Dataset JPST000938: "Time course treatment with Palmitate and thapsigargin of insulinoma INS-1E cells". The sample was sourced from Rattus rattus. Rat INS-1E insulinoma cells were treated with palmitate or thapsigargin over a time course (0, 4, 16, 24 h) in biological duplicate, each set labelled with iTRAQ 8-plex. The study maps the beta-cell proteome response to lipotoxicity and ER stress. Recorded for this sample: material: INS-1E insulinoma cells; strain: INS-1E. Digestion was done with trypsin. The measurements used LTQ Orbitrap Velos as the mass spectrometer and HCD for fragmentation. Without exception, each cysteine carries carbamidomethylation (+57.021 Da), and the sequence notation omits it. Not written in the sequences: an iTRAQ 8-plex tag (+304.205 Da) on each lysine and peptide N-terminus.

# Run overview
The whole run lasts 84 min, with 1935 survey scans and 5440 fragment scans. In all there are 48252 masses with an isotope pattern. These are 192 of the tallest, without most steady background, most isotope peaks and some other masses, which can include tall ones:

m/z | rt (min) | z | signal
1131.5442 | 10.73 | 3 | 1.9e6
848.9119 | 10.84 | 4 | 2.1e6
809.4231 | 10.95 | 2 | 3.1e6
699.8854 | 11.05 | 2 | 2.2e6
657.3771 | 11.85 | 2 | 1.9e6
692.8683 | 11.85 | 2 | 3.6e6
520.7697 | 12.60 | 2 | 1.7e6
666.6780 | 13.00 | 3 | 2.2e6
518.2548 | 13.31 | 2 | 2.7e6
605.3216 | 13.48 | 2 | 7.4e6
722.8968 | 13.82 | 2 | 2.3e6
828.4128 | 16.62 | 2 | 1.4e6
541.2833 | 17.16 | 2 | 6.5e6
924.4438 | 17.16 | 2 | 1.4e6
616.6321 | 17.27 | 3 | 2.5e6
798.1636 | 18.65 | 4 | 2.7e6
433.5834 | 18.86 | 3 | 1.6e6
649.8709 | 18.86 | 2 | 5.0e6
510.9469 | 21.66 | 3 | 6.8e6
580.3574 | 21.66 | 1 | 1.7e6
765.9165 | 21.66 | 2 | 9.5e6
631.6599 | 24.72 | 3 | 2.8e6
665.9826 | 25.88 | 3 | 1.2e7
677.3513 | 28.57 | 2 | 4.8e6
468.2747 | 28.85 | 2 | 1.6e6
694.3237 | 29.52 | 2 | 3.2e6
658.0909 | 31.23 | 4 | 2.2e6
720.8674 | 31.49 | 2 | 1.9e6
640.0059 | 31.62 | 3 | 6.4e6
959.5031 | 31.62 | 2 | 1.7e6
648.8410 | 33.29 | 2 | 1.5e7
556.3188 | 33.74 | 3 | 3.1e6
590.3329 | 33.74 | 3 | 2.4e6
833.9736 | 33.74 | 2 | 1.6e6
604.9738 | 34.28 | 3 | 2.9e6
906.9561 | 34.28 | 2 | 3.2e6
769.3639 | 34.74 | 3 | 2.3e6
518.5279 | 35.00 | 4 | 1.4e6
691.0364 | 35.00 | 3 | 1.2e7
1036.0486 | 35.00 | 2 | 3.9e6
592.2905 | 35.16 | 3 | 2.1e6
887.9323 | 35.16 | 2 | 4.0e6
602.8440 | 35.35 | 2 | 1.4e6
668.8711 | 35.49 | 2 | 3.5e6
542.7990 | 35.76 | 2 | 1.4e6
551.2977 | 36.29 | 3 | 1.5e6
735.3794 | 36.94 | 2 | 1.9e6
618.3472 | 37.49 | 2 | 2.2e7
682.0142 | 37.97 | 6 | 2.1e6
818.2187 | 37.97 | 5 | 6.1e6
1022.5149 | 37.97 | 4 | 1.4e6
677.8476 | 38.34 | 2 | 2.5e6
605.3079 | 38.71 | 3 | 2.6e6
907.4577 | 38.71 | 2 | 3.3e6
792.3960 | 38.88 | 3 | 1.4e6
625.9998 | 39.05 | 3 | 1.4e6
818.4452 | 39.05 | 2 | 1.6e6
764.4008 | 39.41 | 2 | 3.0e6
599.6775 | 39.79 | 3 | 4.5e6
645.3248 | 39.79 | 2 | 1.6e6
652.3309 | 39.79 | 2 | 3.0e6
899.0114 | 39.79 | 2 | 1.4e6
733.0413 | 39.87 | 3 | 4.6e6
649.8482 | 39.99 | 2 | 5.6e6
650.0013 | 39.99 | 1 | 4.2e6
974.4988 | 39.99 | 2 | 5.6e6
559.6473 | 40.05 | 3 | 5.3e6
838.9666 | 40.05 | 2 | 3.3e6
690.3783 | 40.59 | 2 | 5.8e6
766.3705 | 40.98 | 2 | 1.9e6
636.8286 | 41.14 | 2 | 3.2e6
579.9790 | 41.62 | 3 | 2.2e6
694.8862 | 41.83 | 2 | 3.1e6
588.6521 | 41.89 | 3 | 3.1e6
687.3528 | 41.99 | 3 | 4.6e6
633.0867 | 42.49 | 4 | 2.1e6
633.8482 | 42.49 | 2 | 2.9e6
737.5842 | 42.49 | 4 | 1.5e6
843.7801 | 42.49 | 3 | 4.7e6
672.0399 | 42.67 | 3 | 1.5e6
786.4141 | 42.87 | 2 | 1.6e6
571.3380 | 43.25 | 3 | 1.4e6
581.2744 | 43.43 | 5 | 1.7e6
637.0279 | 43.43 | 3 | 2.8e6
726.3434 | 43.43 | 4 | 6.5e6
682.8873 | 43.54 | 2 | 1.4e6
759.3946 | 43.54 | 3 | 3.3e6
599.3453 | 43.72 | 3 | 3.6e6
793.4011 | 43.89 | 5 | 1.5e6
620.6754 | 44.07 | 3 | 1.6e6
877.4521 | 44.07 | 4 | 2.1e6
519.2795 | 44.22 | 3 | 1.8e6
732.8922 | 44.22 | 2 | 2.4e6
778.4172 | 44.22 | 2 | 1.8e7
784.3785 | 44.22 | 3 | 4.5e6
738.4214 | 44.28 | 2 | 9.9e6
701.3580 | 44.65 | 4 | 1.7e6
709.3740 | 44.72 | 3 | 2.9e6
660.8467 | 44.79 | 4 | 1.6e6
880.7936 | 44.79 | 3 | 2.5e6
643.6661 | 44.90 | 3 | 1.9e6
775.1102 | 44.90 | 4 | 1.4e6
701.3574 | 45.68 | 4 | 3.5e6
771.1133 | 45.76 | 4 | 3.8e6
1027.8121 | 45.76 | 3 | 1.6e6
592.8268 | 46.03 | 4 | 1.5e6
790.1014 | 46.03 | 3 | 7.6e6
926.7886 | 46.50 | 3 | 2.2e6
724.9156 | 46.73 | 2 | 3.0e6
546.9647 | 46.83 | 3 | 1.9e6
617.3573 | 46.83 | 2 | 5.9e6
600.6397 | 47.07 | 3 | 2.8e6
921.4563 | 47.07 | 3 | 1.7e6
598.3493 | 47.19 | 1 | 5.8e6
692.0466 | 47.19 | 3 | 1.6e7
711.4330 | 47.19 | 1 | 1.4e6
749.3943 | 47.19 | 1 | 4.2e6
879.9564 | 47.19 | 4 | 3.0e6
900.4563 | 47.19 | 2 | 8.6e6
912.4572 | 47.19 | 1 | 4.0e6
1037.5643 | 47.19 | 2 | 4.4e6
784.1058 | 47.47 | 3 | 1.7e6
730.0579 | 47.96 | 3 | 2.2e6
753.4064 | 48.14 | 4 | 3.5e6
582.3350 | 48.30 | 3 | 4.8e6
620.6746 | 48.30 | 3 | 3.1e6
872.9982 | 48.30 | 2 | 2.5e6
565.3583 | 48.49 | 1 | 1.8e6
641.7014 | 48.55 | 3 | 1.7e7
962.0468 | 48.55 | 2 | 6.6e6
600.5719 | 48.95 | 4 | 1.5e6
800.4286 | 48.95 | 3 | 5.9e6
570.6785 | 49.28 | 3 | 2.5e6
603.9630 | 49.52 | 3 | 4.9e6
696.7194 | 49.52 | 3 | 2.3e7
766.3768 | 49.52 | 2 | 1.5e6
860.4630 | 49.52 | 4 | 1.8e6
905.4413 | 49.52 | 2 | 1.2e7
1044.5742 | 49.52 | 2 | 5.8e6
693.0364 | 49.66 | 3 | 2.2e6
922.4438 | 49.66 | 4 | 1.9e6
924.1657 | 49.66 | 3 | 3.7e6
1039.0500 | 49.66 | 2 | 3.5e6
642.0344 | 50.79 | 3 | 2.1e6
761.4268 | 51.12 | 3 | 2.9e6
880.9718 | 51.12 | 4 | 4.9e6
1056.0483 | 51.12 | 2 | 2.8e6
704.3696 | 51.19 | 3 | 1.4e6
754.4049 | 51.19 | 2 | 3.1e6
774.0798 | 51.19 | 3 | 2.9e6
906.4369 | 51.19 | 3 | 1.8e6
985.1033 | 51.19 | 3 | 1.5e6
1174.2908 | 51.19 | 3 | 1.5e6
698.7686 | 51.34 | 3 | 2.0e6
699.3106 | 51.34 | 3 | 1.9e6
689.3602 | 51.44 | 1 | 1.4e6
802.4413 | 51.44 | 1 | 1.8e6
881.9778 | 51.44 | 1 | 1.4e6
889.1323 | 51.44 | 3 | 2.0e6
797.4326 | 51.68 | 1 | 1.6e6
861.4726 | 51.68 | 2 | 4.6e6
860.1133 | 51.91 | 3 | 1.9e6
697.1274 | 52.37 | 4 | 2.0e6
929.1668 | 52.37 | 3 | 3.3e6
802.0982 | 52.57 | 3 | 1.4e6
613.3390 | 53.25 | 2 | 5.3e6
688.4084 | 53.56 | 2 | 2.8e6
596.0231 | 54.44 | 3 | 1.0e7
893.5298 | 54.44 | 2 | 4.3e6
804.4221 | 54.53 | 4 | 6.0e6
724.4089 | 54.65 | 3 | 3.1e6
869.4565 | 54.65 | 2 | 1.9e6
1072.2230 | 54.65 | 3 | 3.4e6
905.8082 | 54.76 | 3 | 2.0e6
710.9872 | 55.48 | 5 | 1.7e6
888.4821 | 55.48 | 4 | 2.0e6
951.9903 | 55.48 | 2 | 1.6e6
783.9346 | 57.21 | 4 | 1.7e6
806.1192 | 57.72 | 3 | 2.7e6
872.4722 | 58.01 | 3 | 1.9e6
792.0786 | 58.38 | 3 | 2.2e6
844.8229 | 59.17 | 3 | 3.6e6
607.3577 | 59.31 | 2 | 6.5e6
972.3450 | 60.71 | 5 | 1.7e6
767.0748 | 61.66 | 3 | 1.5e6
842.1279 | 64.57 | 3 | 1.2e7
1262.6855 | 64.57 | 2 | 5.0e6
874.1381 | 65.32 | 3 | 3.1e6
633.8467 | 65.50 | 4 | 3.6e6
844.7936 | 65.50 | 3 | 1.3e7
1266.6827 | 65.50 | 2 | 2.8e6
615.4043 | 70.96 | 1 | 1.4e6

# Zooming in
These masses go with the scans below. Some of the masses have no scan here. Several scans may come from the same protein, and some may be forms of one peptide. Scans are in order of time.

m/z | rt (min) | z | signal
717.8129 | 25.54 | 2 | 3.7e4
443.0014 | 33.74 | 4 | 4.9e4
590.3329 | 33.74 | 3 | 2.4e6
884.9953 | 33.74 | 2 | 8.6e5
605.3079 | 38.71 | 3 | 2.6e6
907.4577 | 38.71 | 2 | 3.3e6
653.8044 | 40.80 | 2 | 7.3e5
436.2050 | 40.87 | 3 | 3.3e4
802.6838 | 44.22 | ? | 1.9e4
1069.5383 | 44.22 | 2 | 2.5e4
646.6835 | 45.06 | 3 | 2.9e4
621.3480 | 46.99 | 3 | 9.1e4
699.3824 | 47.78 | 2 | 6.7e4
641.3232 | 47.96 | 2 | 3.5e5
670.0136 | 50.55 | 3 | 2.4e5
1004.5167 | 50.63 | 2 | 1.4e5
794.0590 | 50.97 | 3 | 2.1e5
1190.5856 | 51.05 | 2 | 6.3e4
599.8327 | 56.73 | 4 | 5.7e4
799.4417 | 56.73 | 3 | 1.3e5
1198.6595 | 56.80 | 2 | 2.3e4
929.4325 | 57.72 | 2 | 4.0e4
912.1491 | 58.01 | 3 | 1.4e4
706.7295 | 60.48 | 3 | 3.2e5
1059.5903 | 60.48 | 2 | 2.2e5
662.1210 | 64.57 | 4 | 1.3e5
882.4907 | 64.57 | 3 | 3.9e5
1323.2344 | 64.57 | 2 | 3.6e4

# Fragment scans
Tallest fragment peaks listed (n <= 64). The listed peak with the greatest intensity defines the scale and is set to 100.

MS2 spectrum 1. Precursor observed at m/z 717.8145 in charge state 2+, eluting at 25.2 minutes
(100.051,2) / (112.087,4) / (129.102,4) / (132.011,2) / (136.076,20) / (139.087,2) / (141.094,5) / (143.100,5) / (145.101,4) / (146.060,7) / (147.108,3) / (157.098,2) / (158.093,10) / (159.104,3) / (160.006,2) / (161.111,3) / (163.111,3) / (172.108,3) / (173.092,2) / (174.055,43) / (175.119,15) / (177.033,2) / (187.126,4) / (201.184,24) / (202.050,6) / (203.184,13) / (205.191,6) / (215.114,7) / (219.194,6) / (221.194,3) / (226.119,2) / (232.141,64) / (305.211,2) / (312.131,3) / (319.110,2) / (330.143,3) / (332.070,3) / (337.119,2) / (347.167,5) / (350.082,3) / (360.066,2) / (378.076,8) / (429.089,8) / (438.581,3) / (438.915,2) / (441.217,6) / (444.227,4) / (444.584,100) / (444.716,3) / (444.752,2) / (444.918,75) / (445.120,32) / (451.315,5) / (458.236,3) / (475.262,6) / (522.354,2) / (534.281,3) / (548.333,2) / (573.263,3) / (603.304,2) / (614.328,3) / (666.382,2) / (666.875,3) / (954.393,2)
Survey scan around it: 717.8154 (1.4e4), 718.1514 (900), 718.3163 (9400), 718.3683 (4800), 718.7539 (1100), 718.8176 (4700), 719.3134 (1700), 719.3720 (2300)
ID: no reliable match

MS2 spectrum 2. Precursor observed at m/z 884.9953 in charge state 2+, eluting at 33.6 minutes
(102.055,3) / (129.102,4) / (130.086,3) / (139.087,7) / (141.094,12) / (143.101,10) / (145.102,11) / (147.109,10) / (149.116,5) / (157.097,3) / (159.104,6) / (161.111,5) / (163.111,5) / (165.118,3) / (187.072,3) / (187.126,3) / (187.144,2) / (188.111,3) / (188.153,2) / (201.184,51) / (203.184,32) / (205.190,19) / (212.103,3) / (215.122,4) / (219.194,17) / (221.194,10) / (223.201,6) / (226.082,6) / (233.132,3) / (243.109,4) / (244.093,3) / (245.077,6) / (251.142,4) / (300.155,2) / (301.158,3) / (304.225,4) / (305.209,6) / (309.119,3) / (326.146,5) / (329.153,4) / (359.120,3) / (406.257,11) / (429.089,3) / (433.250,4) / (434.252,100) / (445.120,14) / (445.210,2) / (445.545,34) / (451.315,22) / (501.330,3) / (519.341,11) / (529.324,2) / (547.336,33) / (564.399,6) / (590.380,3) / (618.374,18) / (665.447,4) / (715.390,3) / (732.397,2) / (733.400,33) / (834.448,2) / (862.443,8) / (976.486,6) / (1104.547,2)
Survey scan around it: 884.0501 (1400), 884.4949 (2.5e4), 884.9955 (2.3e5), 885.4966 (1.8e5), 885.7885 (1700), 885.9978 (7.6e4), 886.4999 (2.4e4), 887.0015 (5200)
ID: ELADENQTLK (prob. 99%)
Peak annotations: 102.055: immonium E, 187.072: internal-AD, 226.082: internal-EN-H2O, 243.109: internal-NQ, 244.093: internal-EN, 245.077: internal-DE, 300.155: internal-LAD, 305.209: whole tag, 359.120: internal-DEN, 406.257: a1, 434.252: b1, 451.315: y1, 519.341: a2, 529.324: b2-H2O, 547.336: b2, 564.399: y2, 590.380: a3, 618.374: b3, 665.447: y3, 715.390: b4-H2O, 733.400: b4, 834.448: a5, 862.443: b5, 976.486: b6, 1104.547: b7

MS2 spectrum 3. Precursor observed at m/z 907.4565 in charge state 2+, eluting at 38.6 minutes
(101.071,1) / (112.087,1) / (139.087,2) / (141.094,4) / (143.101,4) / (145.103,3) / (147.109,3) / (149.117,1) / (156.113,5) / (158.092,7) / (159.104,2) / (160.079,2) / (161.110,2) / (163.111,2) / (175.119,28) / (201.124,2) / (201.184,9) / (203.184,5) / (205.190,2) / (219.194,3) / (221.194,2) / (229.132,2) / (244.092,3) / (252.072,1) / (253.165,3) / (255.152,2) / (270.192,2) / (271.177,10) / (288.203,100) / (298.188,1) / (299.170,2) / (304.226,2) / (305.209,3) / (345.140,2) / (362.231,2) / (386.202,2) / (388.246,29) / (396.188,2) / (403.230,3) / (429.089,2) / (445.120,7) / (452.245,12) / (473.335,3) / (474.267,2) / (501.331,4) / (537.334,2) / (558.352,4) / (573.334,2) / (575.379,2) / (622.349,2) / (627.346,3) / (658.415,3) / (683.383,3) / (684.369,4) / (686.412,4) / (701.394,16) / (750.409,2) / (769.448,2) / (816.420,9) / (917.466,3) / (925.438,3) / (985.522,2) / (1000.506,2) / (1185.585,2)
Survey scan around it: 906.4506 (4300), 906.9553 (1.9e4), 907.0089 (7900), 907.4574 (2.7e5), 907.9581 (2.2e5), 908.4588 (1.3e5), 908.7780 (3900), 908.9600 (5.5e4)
ID: M[+15.9949]LGQM[+15.9949]TDQVADLR (prob. 99%)
Peak annotations: 101.071: immonium Q, 112.087: immonium R-NH3, 158.092: y1-NH3, 175.119: y1, 244.092: internal-DQ, 270.192: y2-H2O, 271.177: y2-NH3, 288.203: y2, 299.170: internal-LGQ, 305.209: whole tag, 345.140: internal-TDQ, 386.202: y3-NH3, 403.230: y3, 452.245: b1, 474.267: y4, 501.331: b2-CH4SO, 537.334: a2, 558.352: b3-CH4SO, 573.334: y5, 622.349: b3, 683.383: y6-H2O, 684.369: y6-NH3, 686.412: b4-CH4SO, 701.394: y6, 750.409: b4, 816.420: y7, 917.466: y8, 1000.506: y9-CH4SO, 1185.585: y11-CH4SO

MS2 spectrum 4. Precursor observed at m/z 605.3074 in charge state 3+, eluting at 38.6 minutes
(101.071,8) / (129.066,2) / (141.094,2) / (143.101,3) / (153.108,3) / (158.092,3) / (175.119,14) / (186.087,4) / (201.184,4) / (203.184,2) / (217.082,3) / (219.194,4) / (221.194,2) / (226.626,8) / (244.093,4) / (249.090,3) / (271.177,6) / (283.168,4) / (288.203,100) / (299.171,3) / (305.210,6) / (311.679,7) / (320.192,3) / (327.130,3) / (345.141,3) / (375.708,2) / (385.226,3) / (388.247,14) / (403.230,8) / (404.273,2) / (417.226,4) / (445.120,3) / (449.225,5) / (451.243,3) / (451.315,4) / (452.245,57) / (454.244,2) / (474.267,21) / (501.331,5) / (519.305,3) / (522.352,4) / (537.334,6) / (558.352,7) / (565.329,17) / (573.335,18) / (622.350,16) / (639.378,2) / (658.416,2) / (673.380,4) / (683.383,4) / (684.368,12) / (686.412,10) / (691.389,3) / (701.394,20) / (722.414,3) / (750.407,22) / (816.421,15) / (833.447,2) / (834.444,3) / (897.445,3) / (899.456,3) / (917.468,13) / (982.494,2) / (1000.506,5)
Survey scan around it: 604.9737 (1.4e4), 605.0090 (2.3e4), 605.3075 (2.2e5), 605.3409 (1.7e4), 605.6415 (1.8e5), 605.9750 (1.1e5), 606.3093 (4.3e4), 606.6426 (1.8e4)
The same neutral mass as scan 3, at another charge and at about the same time. Shared peaks include scan 3's y1, y2, y3, y4, y5, y6, y7 and y8.
ID: M[+15.9949]LGQM[+15.9949]TDQVADLR (prob. 99%)
Peak annotations: 101.071: immonium Q, 158.092: y1-NH3, 175.119: y1, 186.087: internal-GQ, 217.082: internal-TD, 244.093: internal-DQ, 249.090: internal-M[+15.9949]T, 271.177: y2-NH3, 288.203: y2, 299.171: internal-LGQ, 305.210: whole tag, 327.130: internal-TDQ-H2O, 345.141: internal-TDQ, 403.230: y3, 452.245: b1, 474.267: y4, 501.331: b2-CH4SO, 537.334: a2, 558.352: b3-CH4SO, 565.329: b2, 573.335: y5, 622.350: b3, 683.383: y6-H2O, 684.368: y6-NH3, 686.412: b4-CH4SO, 701.394: y6, 722.414: a4, 750.407: b4, 816.421: y7, 833.447: b5-CH4SO, 897.445: b5, 899.456: y8-H2O, 917.468: y8, 1000.506: y9-CH4SO

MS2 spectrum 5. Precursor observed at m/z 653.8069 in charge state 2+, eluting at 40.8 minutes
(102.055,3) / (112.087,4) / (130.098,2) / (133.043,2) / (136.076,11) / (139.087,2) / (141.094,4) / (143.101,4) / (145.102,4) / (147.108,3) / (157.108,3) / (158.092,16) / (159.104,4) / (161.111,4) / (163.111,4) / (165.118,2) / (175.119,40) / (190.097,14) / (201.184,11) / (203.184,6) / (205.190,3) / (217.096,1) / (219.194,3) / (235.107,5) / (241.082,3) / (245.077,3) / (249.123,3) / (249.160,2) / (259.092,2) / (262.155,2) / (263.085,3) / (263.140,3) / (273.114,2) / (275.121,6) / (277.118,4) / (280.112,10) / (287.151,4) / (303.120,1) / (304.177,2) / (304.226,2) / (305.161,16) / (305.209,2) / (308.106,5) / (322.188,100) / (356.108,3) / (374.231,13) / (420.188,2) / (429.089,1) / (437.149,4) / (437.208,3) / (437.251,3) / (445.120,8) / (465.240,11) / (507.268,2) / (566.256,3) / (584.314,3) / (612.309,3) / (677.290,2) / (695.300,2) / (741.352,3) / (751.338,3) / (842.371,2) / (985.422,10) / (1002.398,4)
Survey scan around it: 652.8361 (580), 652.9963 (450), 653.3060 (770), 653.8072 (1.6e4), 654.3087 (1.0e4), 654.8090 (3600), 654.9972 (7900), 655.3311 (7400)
ID: CFEEDFR (prob. 99%)
Peak annotations: 102.055: immonium E, 112.087: immonium R-NH3, 133.043: immonium C(cam), 157.108: y1-H2O, 158.092: y1-NH3, 175.119: y1, 241.082: internal-EE-H2O, 245.077: internal-ED, 249.123: internal-FE-CO, 259.092: internal-EE, 275.121: y4-NH3^2+, 277.118: internal-FE, 304.177: y2-H2O, 305.161: y2-NH3, 305.209: whole tag, 322.188: y2, 420.188: y3-NH3, 437.208: y3, 437.251: a1, 465.240: b1, 566.256: y4, 584.314: a2, 612.309: b2, 677.290: y5-H2O, 695.300: y5, 741.352: b3, 842.371: y6, 985.422: b5

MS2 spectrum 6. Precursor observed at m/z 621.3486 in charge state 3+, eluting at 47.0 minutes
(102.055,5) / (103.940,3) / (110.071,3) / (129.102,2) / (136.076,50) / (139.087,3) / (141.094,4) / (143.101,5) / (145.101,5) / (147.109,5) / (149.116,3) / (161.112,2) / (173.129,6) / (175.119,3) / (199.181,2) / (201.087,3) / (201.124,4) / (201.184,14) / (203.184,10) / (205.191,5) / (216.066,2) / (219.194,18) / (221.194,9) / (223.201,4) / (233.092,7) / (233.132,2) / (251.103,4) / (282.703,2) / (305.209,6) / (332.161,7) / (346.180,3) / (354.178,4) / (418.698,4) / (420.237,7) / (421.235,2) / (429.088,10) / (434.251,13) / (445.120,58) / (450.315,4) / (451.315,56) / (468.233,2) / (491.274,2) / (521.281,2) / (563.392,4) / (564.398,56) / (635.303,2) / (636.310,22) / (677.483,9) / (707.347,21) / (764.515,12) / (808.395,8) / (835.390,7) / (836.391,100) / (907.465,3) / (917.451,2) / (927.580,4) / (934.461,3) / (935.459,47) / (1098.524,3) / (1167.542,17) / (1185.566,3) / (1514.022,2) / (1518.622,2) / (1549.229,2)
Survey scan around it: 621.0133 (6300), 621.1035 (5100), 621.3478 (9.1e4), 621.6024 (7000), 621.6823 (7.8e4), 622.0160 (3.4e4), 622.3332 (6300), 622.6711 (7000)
ID: ESDAEVYSIIK (prob. 99%)
Peak annotations: 102.055: immonium E, 136.076: immonium Y, 173.129: internal-SI-CO, 201.087: internal-AE, 201.124: internal-SI, 233.092: internal-YS-H2O, 251.103: internal-YS, 282.703: y2^2+, 305.209: whole tag, 434.251: b1, 451.315: y1, 521.281: b2, 564.398: y2, 636.310: b3, 677.483: y3, 707.347: b4, 764.515: y4, 808.395: a5, 836.391: b5, 907.465: a6, 917.451: b6-H2O, 927.580: y5, 935.459: b6, 1098.524: b7, 1167.542: b8-H2O

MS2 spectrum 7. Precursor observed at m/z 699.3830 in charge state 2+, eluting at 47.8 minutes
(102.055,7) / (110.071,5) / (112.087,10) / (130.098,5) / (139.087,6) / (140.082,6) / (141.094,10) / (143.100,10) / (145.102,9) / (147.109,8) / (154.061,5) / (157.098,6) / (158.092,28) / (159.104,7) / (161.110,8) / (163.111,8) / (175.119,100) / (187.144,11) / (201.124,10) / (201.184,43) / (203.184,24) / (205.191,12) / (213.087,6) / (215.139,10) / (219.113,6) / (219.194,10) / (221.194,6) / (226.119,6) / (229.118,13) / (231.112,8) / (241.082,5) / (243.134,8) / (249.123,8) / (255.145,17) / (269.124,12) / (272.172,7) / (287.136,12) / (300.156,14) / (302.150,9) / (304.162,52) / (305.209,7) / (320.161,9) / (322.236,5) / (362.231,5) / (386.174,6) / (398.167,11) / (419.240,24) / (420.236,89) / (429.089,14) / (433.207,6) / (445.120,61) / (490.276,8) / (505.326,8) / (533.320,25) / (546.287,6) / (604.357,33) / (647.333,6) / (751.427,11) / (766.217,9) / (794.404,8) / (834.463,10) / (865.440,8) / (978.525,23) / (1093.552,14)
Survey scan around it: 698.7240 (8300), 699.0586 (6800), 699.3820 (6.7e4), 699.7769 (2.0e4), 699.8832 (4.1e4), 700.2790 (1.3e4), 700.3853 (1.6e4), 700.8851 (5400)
ID: DLAFTLEER (prob. 99%)
Peak annotations: 102.055: immonium E, 112.087: immonium R-NH3, 158.092: y1-NH3, 175.119: y1, 187.144: internal-TL-CO, 215.139: internal-TL, 219.113: internal-AF, 231.112: internal-FT-H2O, 243.134: internal-LE, 249.123: internal-FT, 287.136: y2-NH3, 302.150: internal-AFT-H2O, 304.162: y2, 305.209: whole tag, 320.161: internal-AFT, 420.236: b1, 433.207: y3, 505.326: a2, 533.320: b2, 546.287: y4, 604.357: b3, 647.333: y5, 751.427: b4, 794.404: y6, 834.463: b5-H2O, 865.440: y7, 978.525: y8

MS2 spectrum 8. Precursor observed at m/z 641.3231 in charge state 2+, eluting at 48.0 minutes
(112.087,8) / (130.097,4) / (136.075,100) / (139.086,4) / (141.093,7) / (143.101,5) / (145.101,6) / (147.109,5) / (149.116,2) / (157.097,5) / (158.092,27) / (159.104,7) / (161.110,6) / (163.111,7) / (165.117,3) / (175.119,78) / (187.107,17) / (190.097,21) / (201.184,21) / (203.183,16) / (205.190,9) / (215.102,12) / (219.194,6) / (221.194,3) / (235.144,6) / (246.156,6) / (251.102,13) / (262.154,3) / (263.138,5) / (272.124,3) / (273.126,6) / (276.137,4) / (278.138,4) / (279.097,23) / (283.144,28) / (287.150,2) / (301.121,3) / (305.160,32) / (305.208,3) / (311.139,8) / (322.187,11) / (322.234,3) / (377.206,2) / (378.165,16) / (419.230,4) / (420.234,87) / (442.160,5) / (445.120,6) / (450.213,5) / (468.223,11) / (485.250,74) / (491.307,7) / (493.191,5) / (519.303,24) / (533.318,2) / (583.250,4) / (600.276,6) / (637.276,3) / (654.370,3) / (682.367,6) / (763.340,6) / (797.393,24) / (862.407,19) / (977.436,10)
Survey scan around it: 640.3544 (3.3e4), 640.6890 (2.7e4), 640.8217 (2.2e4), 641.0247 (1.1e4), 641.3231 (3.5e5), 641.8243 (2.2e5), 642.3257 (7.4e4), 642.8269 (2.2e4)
ID: DVYDYFR (prob. 99%)
Peak annotations: 112.087: immonium R-NH3, 136.075: immonium Y, 158.092: y1-NH3, 175.119: y1, 235.144: internal-VY-CO, 251.102: internal-YD-CO, 263.138: internal-VY, 279.097: internal-YD, 283.144: internal-YF-CO, 305.160: y2-NH3, 305.208: whole tag, 311.139: internal-YF, 322.187: y2, 378.165: internal-VYD, 420.234: b1, 442.160: internal-YDY, 468.223: y3-NH3, 485.250: y3, 491.307: a2, 519.303: b2, 583.250: y4-NH3, 600.276: y4, 654.370: a3, 682.367: b3, 763.340: y5, 797.393: b4, 862.407: y6

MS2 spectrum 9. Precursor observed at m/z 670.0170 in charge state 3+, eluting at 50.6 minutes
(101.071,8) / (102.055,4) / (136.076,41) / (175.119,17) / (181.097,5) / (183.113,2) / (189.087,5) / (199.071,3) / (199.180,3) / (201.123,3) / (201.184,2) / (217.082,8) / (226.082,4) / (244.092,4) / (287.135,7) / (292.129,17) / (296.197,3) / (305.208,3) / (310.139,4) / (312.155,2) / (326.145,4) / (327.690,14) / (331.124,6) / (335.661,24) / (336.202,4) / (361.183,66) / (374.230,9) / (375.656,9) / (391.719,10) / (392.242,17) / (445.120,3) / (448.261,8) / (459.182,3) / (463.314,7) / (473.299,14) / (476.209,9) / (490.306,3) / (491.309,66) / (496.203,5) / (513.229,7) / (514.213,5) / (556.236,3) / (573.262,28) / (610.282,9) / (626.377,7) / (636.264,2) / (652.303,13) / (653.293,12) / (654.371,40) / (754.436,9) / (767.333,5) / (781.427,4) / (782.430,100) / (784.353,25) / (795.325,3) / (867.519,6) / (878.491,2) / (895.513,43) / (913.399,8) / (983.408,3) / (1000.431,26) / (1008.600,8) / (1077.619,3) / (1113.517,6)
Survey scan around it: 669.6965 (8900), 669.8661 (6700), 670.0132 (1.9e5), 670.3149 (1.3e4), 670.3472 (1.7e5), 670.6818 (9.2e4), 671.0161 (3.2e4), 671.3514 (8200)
ID: SVYQLLSENPPDGER (prob. 99%)
Peak annotations: 101.071: immonium Q, 102.055: immonium E, 136.076: immonium Y, 175.119: y1, 181.097: y3^2+, 183.113: internal-LS-H2O, 189.087: internal-SE-CO, 199.071: internal-SE-H2O, 201.123: internal-LS, 217.082: internal-SE, 226.082: internal-EN-H2O, 244.092: internal-EN, 287.135: y5^2+, 292.129: internal-YQ, 305.208: whole tag, 310.139: internal-PPD, 331.124: internal-SEN, 335.661: y6^2+, 361.183: y3, 392.242: b1, 459.182: y4-NH3, 463.314: a2, 473.299: b2-H2O, 476.209: y4, 491.309: b2, 496.203: internal-PPDGE, 556.236: y5-NH3, 573.262: y5, 626.377: a3, 652.303: y6-H2O, 653.293: y6-NH3, 654.371: b3, 754.436: a4, 767.333: y7-NH3, 782.430: b4, 784.353: y7, 867.519: a5, 878.491: b5-NH3, 895.513: b5, 913.399: y8, 983.408: y9-NH3, 1000.431: y9, 1008.600: b6, 1077.619: b7-H2O, 1113.517: y10

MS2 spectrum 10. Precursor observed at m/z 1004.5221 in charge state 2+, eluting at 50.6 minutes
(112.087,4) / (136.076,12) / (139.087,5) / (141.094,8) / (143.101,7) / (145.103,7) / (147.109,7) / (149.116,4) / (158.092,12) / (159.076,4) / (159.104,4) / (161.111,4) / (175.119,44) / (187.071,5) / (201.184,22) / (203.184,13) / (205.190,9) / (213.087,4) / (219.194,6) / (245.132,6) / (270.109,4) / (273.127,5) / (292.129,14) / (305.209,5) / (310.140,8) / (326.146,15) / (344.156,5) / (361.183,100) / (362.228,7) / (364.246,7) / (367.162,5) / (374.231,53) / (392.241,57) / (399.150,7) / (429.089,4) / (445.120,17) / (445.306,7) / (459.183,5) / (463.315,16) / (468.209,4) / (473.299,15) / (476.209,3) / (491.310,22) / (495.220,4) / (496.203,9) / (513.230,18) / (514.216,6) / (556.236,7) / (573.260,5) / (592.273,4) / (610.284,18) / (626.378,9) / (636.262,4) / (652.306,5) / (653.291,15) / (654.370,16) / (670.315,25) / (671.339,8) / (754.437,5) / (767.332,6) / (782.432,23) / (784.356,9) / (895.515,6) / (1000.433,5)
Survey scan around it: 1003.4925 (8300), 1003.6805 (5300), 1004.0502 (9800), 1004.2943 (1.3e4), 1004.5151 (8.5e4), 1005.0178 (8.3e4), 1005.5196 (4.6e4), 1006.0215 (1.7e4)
Same neutral mass as scan 9, in a different charge state and at about the same time. Recurring here: scan 9's b4, b5, y1, y3, y4, y5, y7 and y9.
ID: SVYQLLSENPPDGER (prob. 90%)
Peak annotations: 112.087: immonium R-NH3, 136.076: immonium Y, 158.092: y1-NH3, 159.076: internal-GE-CO, 175.119: y1, 187.071: internal-GE, 213.087: internal-PD, 270.109: internal-PDG, 292.129: internal-YQ, 305.209: whole tag, 310.140: internal-PPD, 344.156: y3-NH3, 361.183: y3, 364.246: a1, 367.162: internal-PPDG, 392.241: b1, 399.150: internal-PDGE, 459.183: y4-NH3, 463.315: a2, 473.299: b2-H2O, 476.209: y4, 491.310: b2, 496.203: internal-PPDGE, 556.236: y5-NH3, 573.260: y5, 626.378: a3, 652.306: y6-H2O, 653.291: y6-NH3, 654.370: b3, 670.315: y6, 754.437: a4, 767.332: y7-NH3, 782.432: b4, 784.356: y7, 895.515: b5, 1000.433: y9

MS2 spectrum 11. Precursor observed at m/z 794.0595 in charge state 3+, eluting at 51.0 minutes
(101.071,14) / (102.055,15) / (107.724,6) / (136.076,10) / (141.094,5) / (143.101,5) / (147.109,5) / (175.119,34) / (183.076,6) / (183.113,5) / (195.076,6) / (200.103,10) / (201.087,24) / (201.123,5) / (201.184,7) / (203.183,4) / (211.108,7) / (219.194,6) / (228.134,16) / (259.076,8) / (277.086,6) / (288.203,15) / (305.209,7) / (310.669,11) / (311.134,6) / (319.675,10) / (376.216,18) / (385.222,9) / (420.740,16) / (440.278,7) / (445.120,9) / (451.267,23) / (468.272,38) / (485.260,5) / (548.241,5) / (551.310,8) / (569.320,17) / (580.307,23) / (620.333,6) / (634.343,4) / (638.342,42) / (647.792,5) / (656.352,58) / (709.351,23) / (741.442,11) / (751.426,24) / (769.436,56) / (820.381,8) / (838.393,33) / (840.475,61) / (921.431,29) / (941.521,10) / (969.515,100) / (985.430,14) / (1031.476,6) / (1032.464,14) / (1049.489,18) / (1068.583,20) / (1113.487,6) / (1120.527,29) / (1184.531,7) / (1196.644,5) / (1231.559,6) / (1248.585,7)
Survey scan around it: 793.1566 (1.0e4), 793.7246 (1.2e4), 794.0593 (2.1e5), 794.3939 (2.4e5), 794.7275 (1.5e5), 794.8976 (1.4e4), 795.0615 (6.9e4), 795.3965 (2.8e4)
ID: YTSIAEVQAQM[+15.9949]EEEYLR (prob. 99%)
Peak annotations: 101.071: immonium Q, 102.055: immonium E, 136.076: immonium Y, 175.119: y1, 183.076: internal-AE-H2O, 183.113: internal-SI-H2O, 200.103: internal-QA, 201.087: internal-AE, 201.123: internal-SI, 228.134: internal-VQ, 259.076: internal-M[+15.9949]E-H2O, 277.086: internal-M[+15.9949]E, 288.203: y2, 305.209: whole tag, 440.278: a1, 451.267: y3, 468.272: b1, 548.241: y8-H2O^2+, 551.310: b2-H2O, 569.320: b2, 580.307: y4, 638.342: b3-H2O, 647.792: y10-H2O^2+, 656.352: b3, 709.351: y5, 741.442: a4, 751.426: b4-H2O, 769.436: b4, 820.381: y6-H2O, 838.393: y6, 840.475: b5, 921.431: y7-CH4SO, 941.521: a6, 969.515: b6, 985.430: y7, 1049.489: y8-CH4SO, 1068.583: b7, 1113.487: y8, 1120.527: y9-CH4SO, 1184.531: y9, 1196.644: b8, 1248.585: y10-CH4SO

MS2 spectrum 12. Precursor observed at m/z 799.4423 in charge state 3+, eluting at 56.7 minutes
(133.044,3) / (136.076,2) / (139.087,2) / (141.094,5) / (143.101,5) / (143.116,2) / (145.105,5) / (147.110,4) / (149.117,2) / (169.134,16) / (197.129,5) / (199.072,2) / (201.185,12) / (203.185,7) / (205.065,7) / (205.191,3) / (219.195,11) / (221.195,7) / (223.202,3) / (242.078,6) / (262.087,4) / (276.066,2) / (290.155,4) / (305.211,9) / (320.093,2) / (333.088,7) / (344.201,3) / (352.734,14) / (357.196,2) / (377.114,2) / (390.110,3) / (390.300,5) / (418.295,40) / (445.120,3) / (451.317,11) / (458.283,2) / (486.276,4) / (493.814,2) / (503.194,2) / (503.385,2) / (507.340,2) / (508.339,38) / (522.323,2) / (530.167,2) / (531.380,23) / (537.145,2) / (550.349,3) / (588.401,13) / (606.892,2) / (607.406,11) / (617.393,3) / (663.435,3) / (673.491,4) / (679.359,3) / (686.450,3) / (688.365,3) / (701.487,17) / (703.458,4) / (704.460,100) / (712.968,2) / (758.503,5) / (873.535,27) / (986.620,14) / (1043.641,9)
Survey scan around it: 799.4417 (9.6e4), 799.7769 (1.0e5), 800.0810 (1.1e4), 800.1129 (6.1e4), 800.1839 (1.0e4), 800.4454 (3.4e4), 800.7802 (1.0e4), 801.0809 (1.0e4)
ID: ILGLGDLGCN[+0.9840]GM[+15.9949]GIPVGK (prob. 90%)
Peak annotations: 133.044: immonium C(cam), 169.134: internal-PV-CO, 197.129: internal-PV, 205.065: internal-GM[+15.9949], 262.087: internal-GM[+15.9949]G, 276.066: internal-CN[+0.9840], 305.211: whole tag, 320.093: internal-N[+0.9840]GM[+15.9949], 333.088: internal-GCN[+0.9840], 352.734: y4^2+, 377.114: internal-N[+0.9840]GM[+15.9949]G, 390.110: internal-GCN[+0.9840]G, 390.300: a1, 418.295: b1, 451.317: y1, 503.385: a2, 508.339: y2, 531.380: b2, 588.401: b3, 607.406: y3, 673.491: a4, 686.450: y4-H2O, 701.487: b4, 704.460: y4, 758.503: b5, 873.535: b6, 986.620: b7, 1043.641: b8

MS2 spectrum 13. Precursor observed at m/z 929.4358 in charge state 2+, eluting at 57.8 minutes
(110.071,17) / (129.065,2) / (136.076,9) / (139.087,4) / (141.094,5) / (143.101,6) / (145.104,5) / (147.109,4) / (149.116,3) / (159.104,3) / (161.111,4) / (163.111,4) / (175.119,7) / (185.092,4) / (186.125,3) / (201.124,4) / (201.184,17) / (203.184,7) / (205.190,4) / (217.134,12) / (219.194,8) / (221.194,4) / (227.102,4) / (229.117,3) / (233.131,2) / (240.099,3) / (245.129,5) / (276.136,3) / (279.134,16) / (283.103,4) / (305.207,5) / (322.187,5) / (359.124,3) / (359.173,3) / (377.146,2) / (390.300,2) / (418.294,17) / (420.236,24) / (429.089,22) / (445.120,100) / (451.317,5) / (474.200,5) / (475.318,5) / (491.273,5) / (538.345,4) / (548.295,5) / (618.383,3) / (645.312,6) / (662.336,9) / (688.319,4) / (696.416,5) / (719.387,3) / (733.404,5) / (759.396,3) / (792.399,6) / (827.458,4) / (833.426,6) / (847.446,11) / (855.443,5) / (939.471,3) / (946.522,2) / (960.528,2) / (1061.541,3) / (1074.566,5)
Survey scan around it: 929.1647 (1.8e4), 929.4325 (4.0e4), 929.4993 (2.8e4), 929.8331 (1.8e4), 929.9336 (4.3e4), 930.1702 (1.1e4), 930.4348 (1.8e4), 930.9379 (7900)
ID: no confident match

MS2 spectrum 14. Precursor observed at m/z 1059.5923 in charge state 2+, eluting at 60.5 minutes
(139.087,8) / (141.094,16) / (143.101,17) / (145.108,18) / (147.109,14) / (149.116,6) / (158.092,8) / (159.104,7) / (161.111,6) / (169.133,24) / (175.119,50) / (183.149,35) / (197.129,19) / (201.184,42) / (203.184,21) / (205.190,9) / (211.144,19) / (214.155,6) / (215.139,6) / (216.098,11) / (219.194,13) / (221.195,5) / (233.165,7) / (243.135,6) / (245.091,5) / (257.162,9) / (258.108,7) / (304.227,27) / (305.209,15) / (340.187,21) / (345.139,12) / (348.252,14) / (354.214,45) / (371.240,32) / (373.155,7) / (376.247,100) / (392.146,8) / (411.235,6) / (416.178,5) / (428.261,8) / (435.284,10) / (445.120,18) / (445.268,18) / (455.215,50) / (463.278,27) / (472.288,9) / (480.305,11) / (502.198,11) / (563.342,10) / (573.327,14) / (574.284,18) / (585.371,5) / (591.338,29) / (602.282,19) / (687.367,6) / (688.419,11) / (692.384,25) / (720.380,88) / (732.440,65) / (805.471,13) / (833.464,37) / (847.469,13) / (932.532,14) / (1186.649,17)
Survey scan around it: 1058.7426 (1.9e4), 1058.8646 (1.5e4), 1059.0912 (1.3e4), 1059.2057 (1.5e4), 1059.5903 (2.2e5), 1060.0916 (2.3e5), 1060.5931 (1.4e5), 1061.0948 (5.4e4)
ID: ASQELVPIEDFITPVR (prob. 99%)
Peak annotations: 158.092: y1-NH3, 169.133: internal-VP-CO, 175.119: y1, 183.149: internal-PI-CO, 197.129: internal-VP, 211.144: internal-PI, 215.139: internal-IT, 216.098: internal-SQ, 243.135: internal-EL, 257.162: y2-NH3, 258.108: internal-QE, 305.209: whole tag, 340.187: internal-PIE, 345.139: internal-SQE, 348.252: a1, 354.214: y3-NH3, 371.240: y3, 376.247: b1, 392.146: internal-EDF, 435.284: a2, 445.268: b2-H2O, 455.215: internal-PIED, 463.278: b2, 472.288: y4, 563.342: a3, 573.327: b3-H2O, 585.371: y5, 591.338: b3, 602.282: internal-PIEDF, 692.384: a4, 720.380: b4, 732.440: y6, 805.471: a5, 833.464: b5, 847.469: y7, 932.532: b6, 1186.649: y10

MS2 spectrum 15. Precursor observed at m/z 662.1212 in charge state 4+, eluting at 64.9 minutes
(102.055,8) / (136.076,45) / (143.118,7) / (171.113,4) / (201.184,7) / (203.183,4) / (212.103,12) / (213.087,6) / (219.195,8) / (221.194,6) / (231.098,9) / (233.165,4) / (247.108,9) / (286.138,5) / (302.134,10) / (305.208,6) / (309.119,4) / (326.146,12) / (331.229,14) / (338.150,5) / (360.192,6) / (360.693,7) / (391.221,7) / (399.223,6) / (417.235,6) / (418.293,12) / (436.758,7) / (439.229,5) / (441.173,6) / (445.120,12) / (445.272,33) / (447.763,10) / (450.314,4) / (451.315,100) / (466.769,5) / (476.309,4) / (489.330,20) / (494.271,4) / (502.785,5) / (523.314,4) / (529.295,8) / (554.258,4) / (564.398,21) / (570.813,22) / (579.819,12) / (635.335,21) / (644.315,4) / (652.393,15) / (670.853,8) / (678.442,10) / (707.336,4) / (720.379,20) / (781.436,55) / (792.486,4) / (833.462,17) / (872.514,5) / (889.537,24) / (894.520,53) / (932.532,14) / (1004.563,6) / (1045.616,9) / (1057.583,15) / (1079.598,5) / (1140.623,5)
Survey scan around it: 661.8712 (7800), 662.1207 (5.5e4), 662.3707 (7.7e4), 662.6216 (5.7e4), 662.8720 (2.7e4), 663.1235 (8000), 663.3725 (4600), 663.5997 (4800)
ID: LAYELYTEALGIDPNNIK (prob. 99%)
Peak annotations: 102.055: immonium E, 136.076: immonium Y, 143.118: internal-LG-CO, 171.113: internal-LG, 212.103: internal-PN, 213.087: internal-DP, 231.098: internal-TE, 286.138: internal-GID, 302.134: internal-TEA, 305.208: whole tag, 326.146: internal-PNN, 399.223: internal-LGID, 418.293: b1, 436.758: y5-NH3^2+, 439.229: internal-PNNI, 441.173: internal-DPNN, 445.272: y5^2+, 451.315: y1, 489.330: b2, 494.271: y6-NH3^2+, 502.785: y6^2+, 564.398: y2, 652.393: b3, 678.442: y3, 781.436: b4, 792.486: y4, 872.514: y5-NH3, 889.537: y5, 894.520: b5, 1004.563: y6, 1057.583: b6, 1140.623: b7-H2O

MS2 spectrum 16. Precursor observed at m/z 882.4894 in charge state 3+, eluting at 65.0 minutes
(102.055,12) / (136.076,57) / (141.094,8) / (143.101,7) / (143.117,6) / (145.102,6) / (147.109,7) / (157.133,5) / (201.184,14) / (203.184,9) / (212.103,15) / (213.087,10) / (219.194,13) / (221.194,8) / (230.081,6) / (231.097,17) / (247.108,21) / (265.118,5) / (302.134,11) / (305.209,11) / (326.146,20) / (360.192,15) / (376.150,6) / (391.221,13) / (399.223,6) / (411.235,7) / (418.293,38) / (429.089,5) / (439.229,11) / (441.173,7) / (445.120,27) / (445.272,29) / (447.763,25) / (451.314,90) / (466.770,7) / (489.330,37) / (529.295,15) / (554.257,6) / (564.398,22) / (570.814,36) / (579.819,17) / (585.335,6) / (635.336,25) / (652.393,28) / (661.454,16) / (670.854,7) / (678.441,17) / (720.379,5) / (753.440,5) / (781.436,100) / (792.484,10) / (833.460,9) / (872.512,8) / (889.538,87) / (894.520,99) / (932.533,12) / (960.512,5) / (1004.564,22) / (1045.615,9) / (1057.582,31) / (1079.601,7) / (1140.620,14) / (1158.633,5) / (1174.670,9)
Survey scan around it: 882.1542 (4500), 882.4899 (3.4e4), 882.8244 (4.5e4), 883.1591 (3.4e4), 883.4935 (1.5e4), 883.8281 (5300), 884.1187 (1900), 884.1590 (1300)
Same neutral mass as scan 15, in a different charge state and at about the same time. Recurring here: scan 15's b6, y1, y2, y3, y4, y5, y5^2+ and y6.
ID: LAYELYTEALGIDPNNIK (prob. 99%)
Peak annotations: 102.055: immonium E, 136.076: immonium Y, 212.103: internal-PN, 213.087: internal-DP, 231.097: internal-TE, 247.108: internal-YT-H2O, 265.118: internal-YT, 302.134: internal-TEA, 305.209: whole tag, 326.146: internal-PNN, 399.223: internal-LGID, 418.293: b1, 439.229: internal-PNNI, 441.173: internal-DPNN, 445.272: y5^2+, 451.314: y1, 489.330: b2, 564.398: y2, 652.393: b3, 678.441: y3, 753.440: a4, 781.436: b4, 792.484: y4, 872.512: y5-NH3, 889.538: y5, 894.520: b5, 1004.564: y6, 1057.582: b6, 1140.620: b7-H2O, 1158.633: b7, 1174.670: y8

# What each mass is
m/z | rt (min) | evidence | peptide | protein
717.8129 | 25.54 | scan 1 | no label | -
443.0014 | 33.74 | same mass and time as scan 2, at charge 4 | ELADENQTLK | Nsfl1c
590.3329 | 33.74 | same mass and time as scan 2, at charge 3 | ELADENQTLK | Nsfl1c
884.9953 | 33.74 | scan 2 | ELADENQTLK | Nsfl1c
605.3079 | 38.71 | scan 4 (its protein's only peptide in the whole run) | M[+15.9949]LGQM[+15.9949]TDQVADLR | Vcl (rests on one peptide)
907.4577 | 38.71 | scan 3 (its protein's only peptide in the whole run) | M[+15.9949]LGQM[+15.9949]TDQVADLR | Vcl (rests on one peptide)
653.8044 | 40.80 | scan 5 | CFEEDFR | Strip1
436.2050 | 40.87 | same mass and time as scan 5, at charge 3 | CFEEDFR | Strip1
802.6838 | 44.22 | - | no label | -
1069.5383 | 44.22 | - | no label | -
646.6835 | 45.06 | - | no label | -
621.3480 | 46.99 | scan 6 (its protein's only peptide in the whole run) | ESDAEVYSIIK | Shmt1 (rests on one peptide)
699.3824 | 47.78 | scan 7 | DLAFTLEER | Me1
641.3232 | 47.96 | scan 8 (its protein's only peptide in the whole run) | DVYDYFR | Fnta (rests on one peptide)
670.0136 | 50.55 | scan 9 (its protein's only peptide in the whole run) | SVYQLLSENPPDGER | Thoc1 (rests on one peptide)
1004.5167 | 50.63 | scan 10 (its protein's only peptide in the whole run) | SVYQLLSENPPDGER | Thoc1 (rests on one peptide)
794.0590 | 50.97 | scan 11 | YTSIAEVQAQM[+15.9949]EEEYLR | Strip1
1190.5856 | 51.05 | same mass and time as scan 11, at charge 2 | YTSIAEVQAQM[+15.9949]EEEYLR | Strip1
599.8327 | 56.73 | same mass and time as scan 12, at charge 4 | ILGLGDLGCN[+0.9840]GM[+15.9949]GIPVGK | Me1
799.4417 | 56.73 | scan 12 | ILGLGDLGCN[+0.9840]GM[+15.9949]GIPVGK | Me1
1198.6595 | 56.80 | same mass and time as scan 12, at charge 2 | ILGLGDLGCN[+0.9840]GM[+15.9949]GIPVGK | Me1
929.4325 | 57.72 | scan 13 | no label | -
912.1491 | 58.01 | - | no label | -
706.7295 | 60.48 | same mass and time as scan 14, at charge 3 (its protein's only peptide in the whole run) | ASQELVPIEDFITPVR | Mrpl40 (rests on one peptide)
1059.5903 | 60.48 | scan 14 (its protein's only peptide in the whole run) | ASQELVPIEDFITPVR | Mrpl40 (rests on one peptide)
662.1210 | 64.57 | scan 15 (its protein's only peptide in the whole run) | LAYELYTEALGIDPNNIK | Dnajc7 (rests on one peptide)
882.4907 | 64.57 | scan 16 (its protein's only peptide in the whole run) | LAYELYTEALGIDPNNIK | Dnajc7 (rests on one peptide)
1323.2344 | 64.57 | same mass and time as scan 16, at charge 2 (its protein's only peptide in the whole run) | LAYELYTEALGIDPNNIK | Dnajc7 (rests on one peptide)

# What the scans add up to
- Scans 5 and 11: 2 peptides of Striatin-interacting protein 1 (Strip1, G3V8E2, Rattus norvegicus). These scans cover residues 155-161 and 530-546 of its 892 residues.
- Scans 7 and 12: 2 peptides of NADP-dependent malic enzyme (Me1, P13697, Rattus norvegicus). These scans cover residues 27-35 and 156-173 of its 572 residues.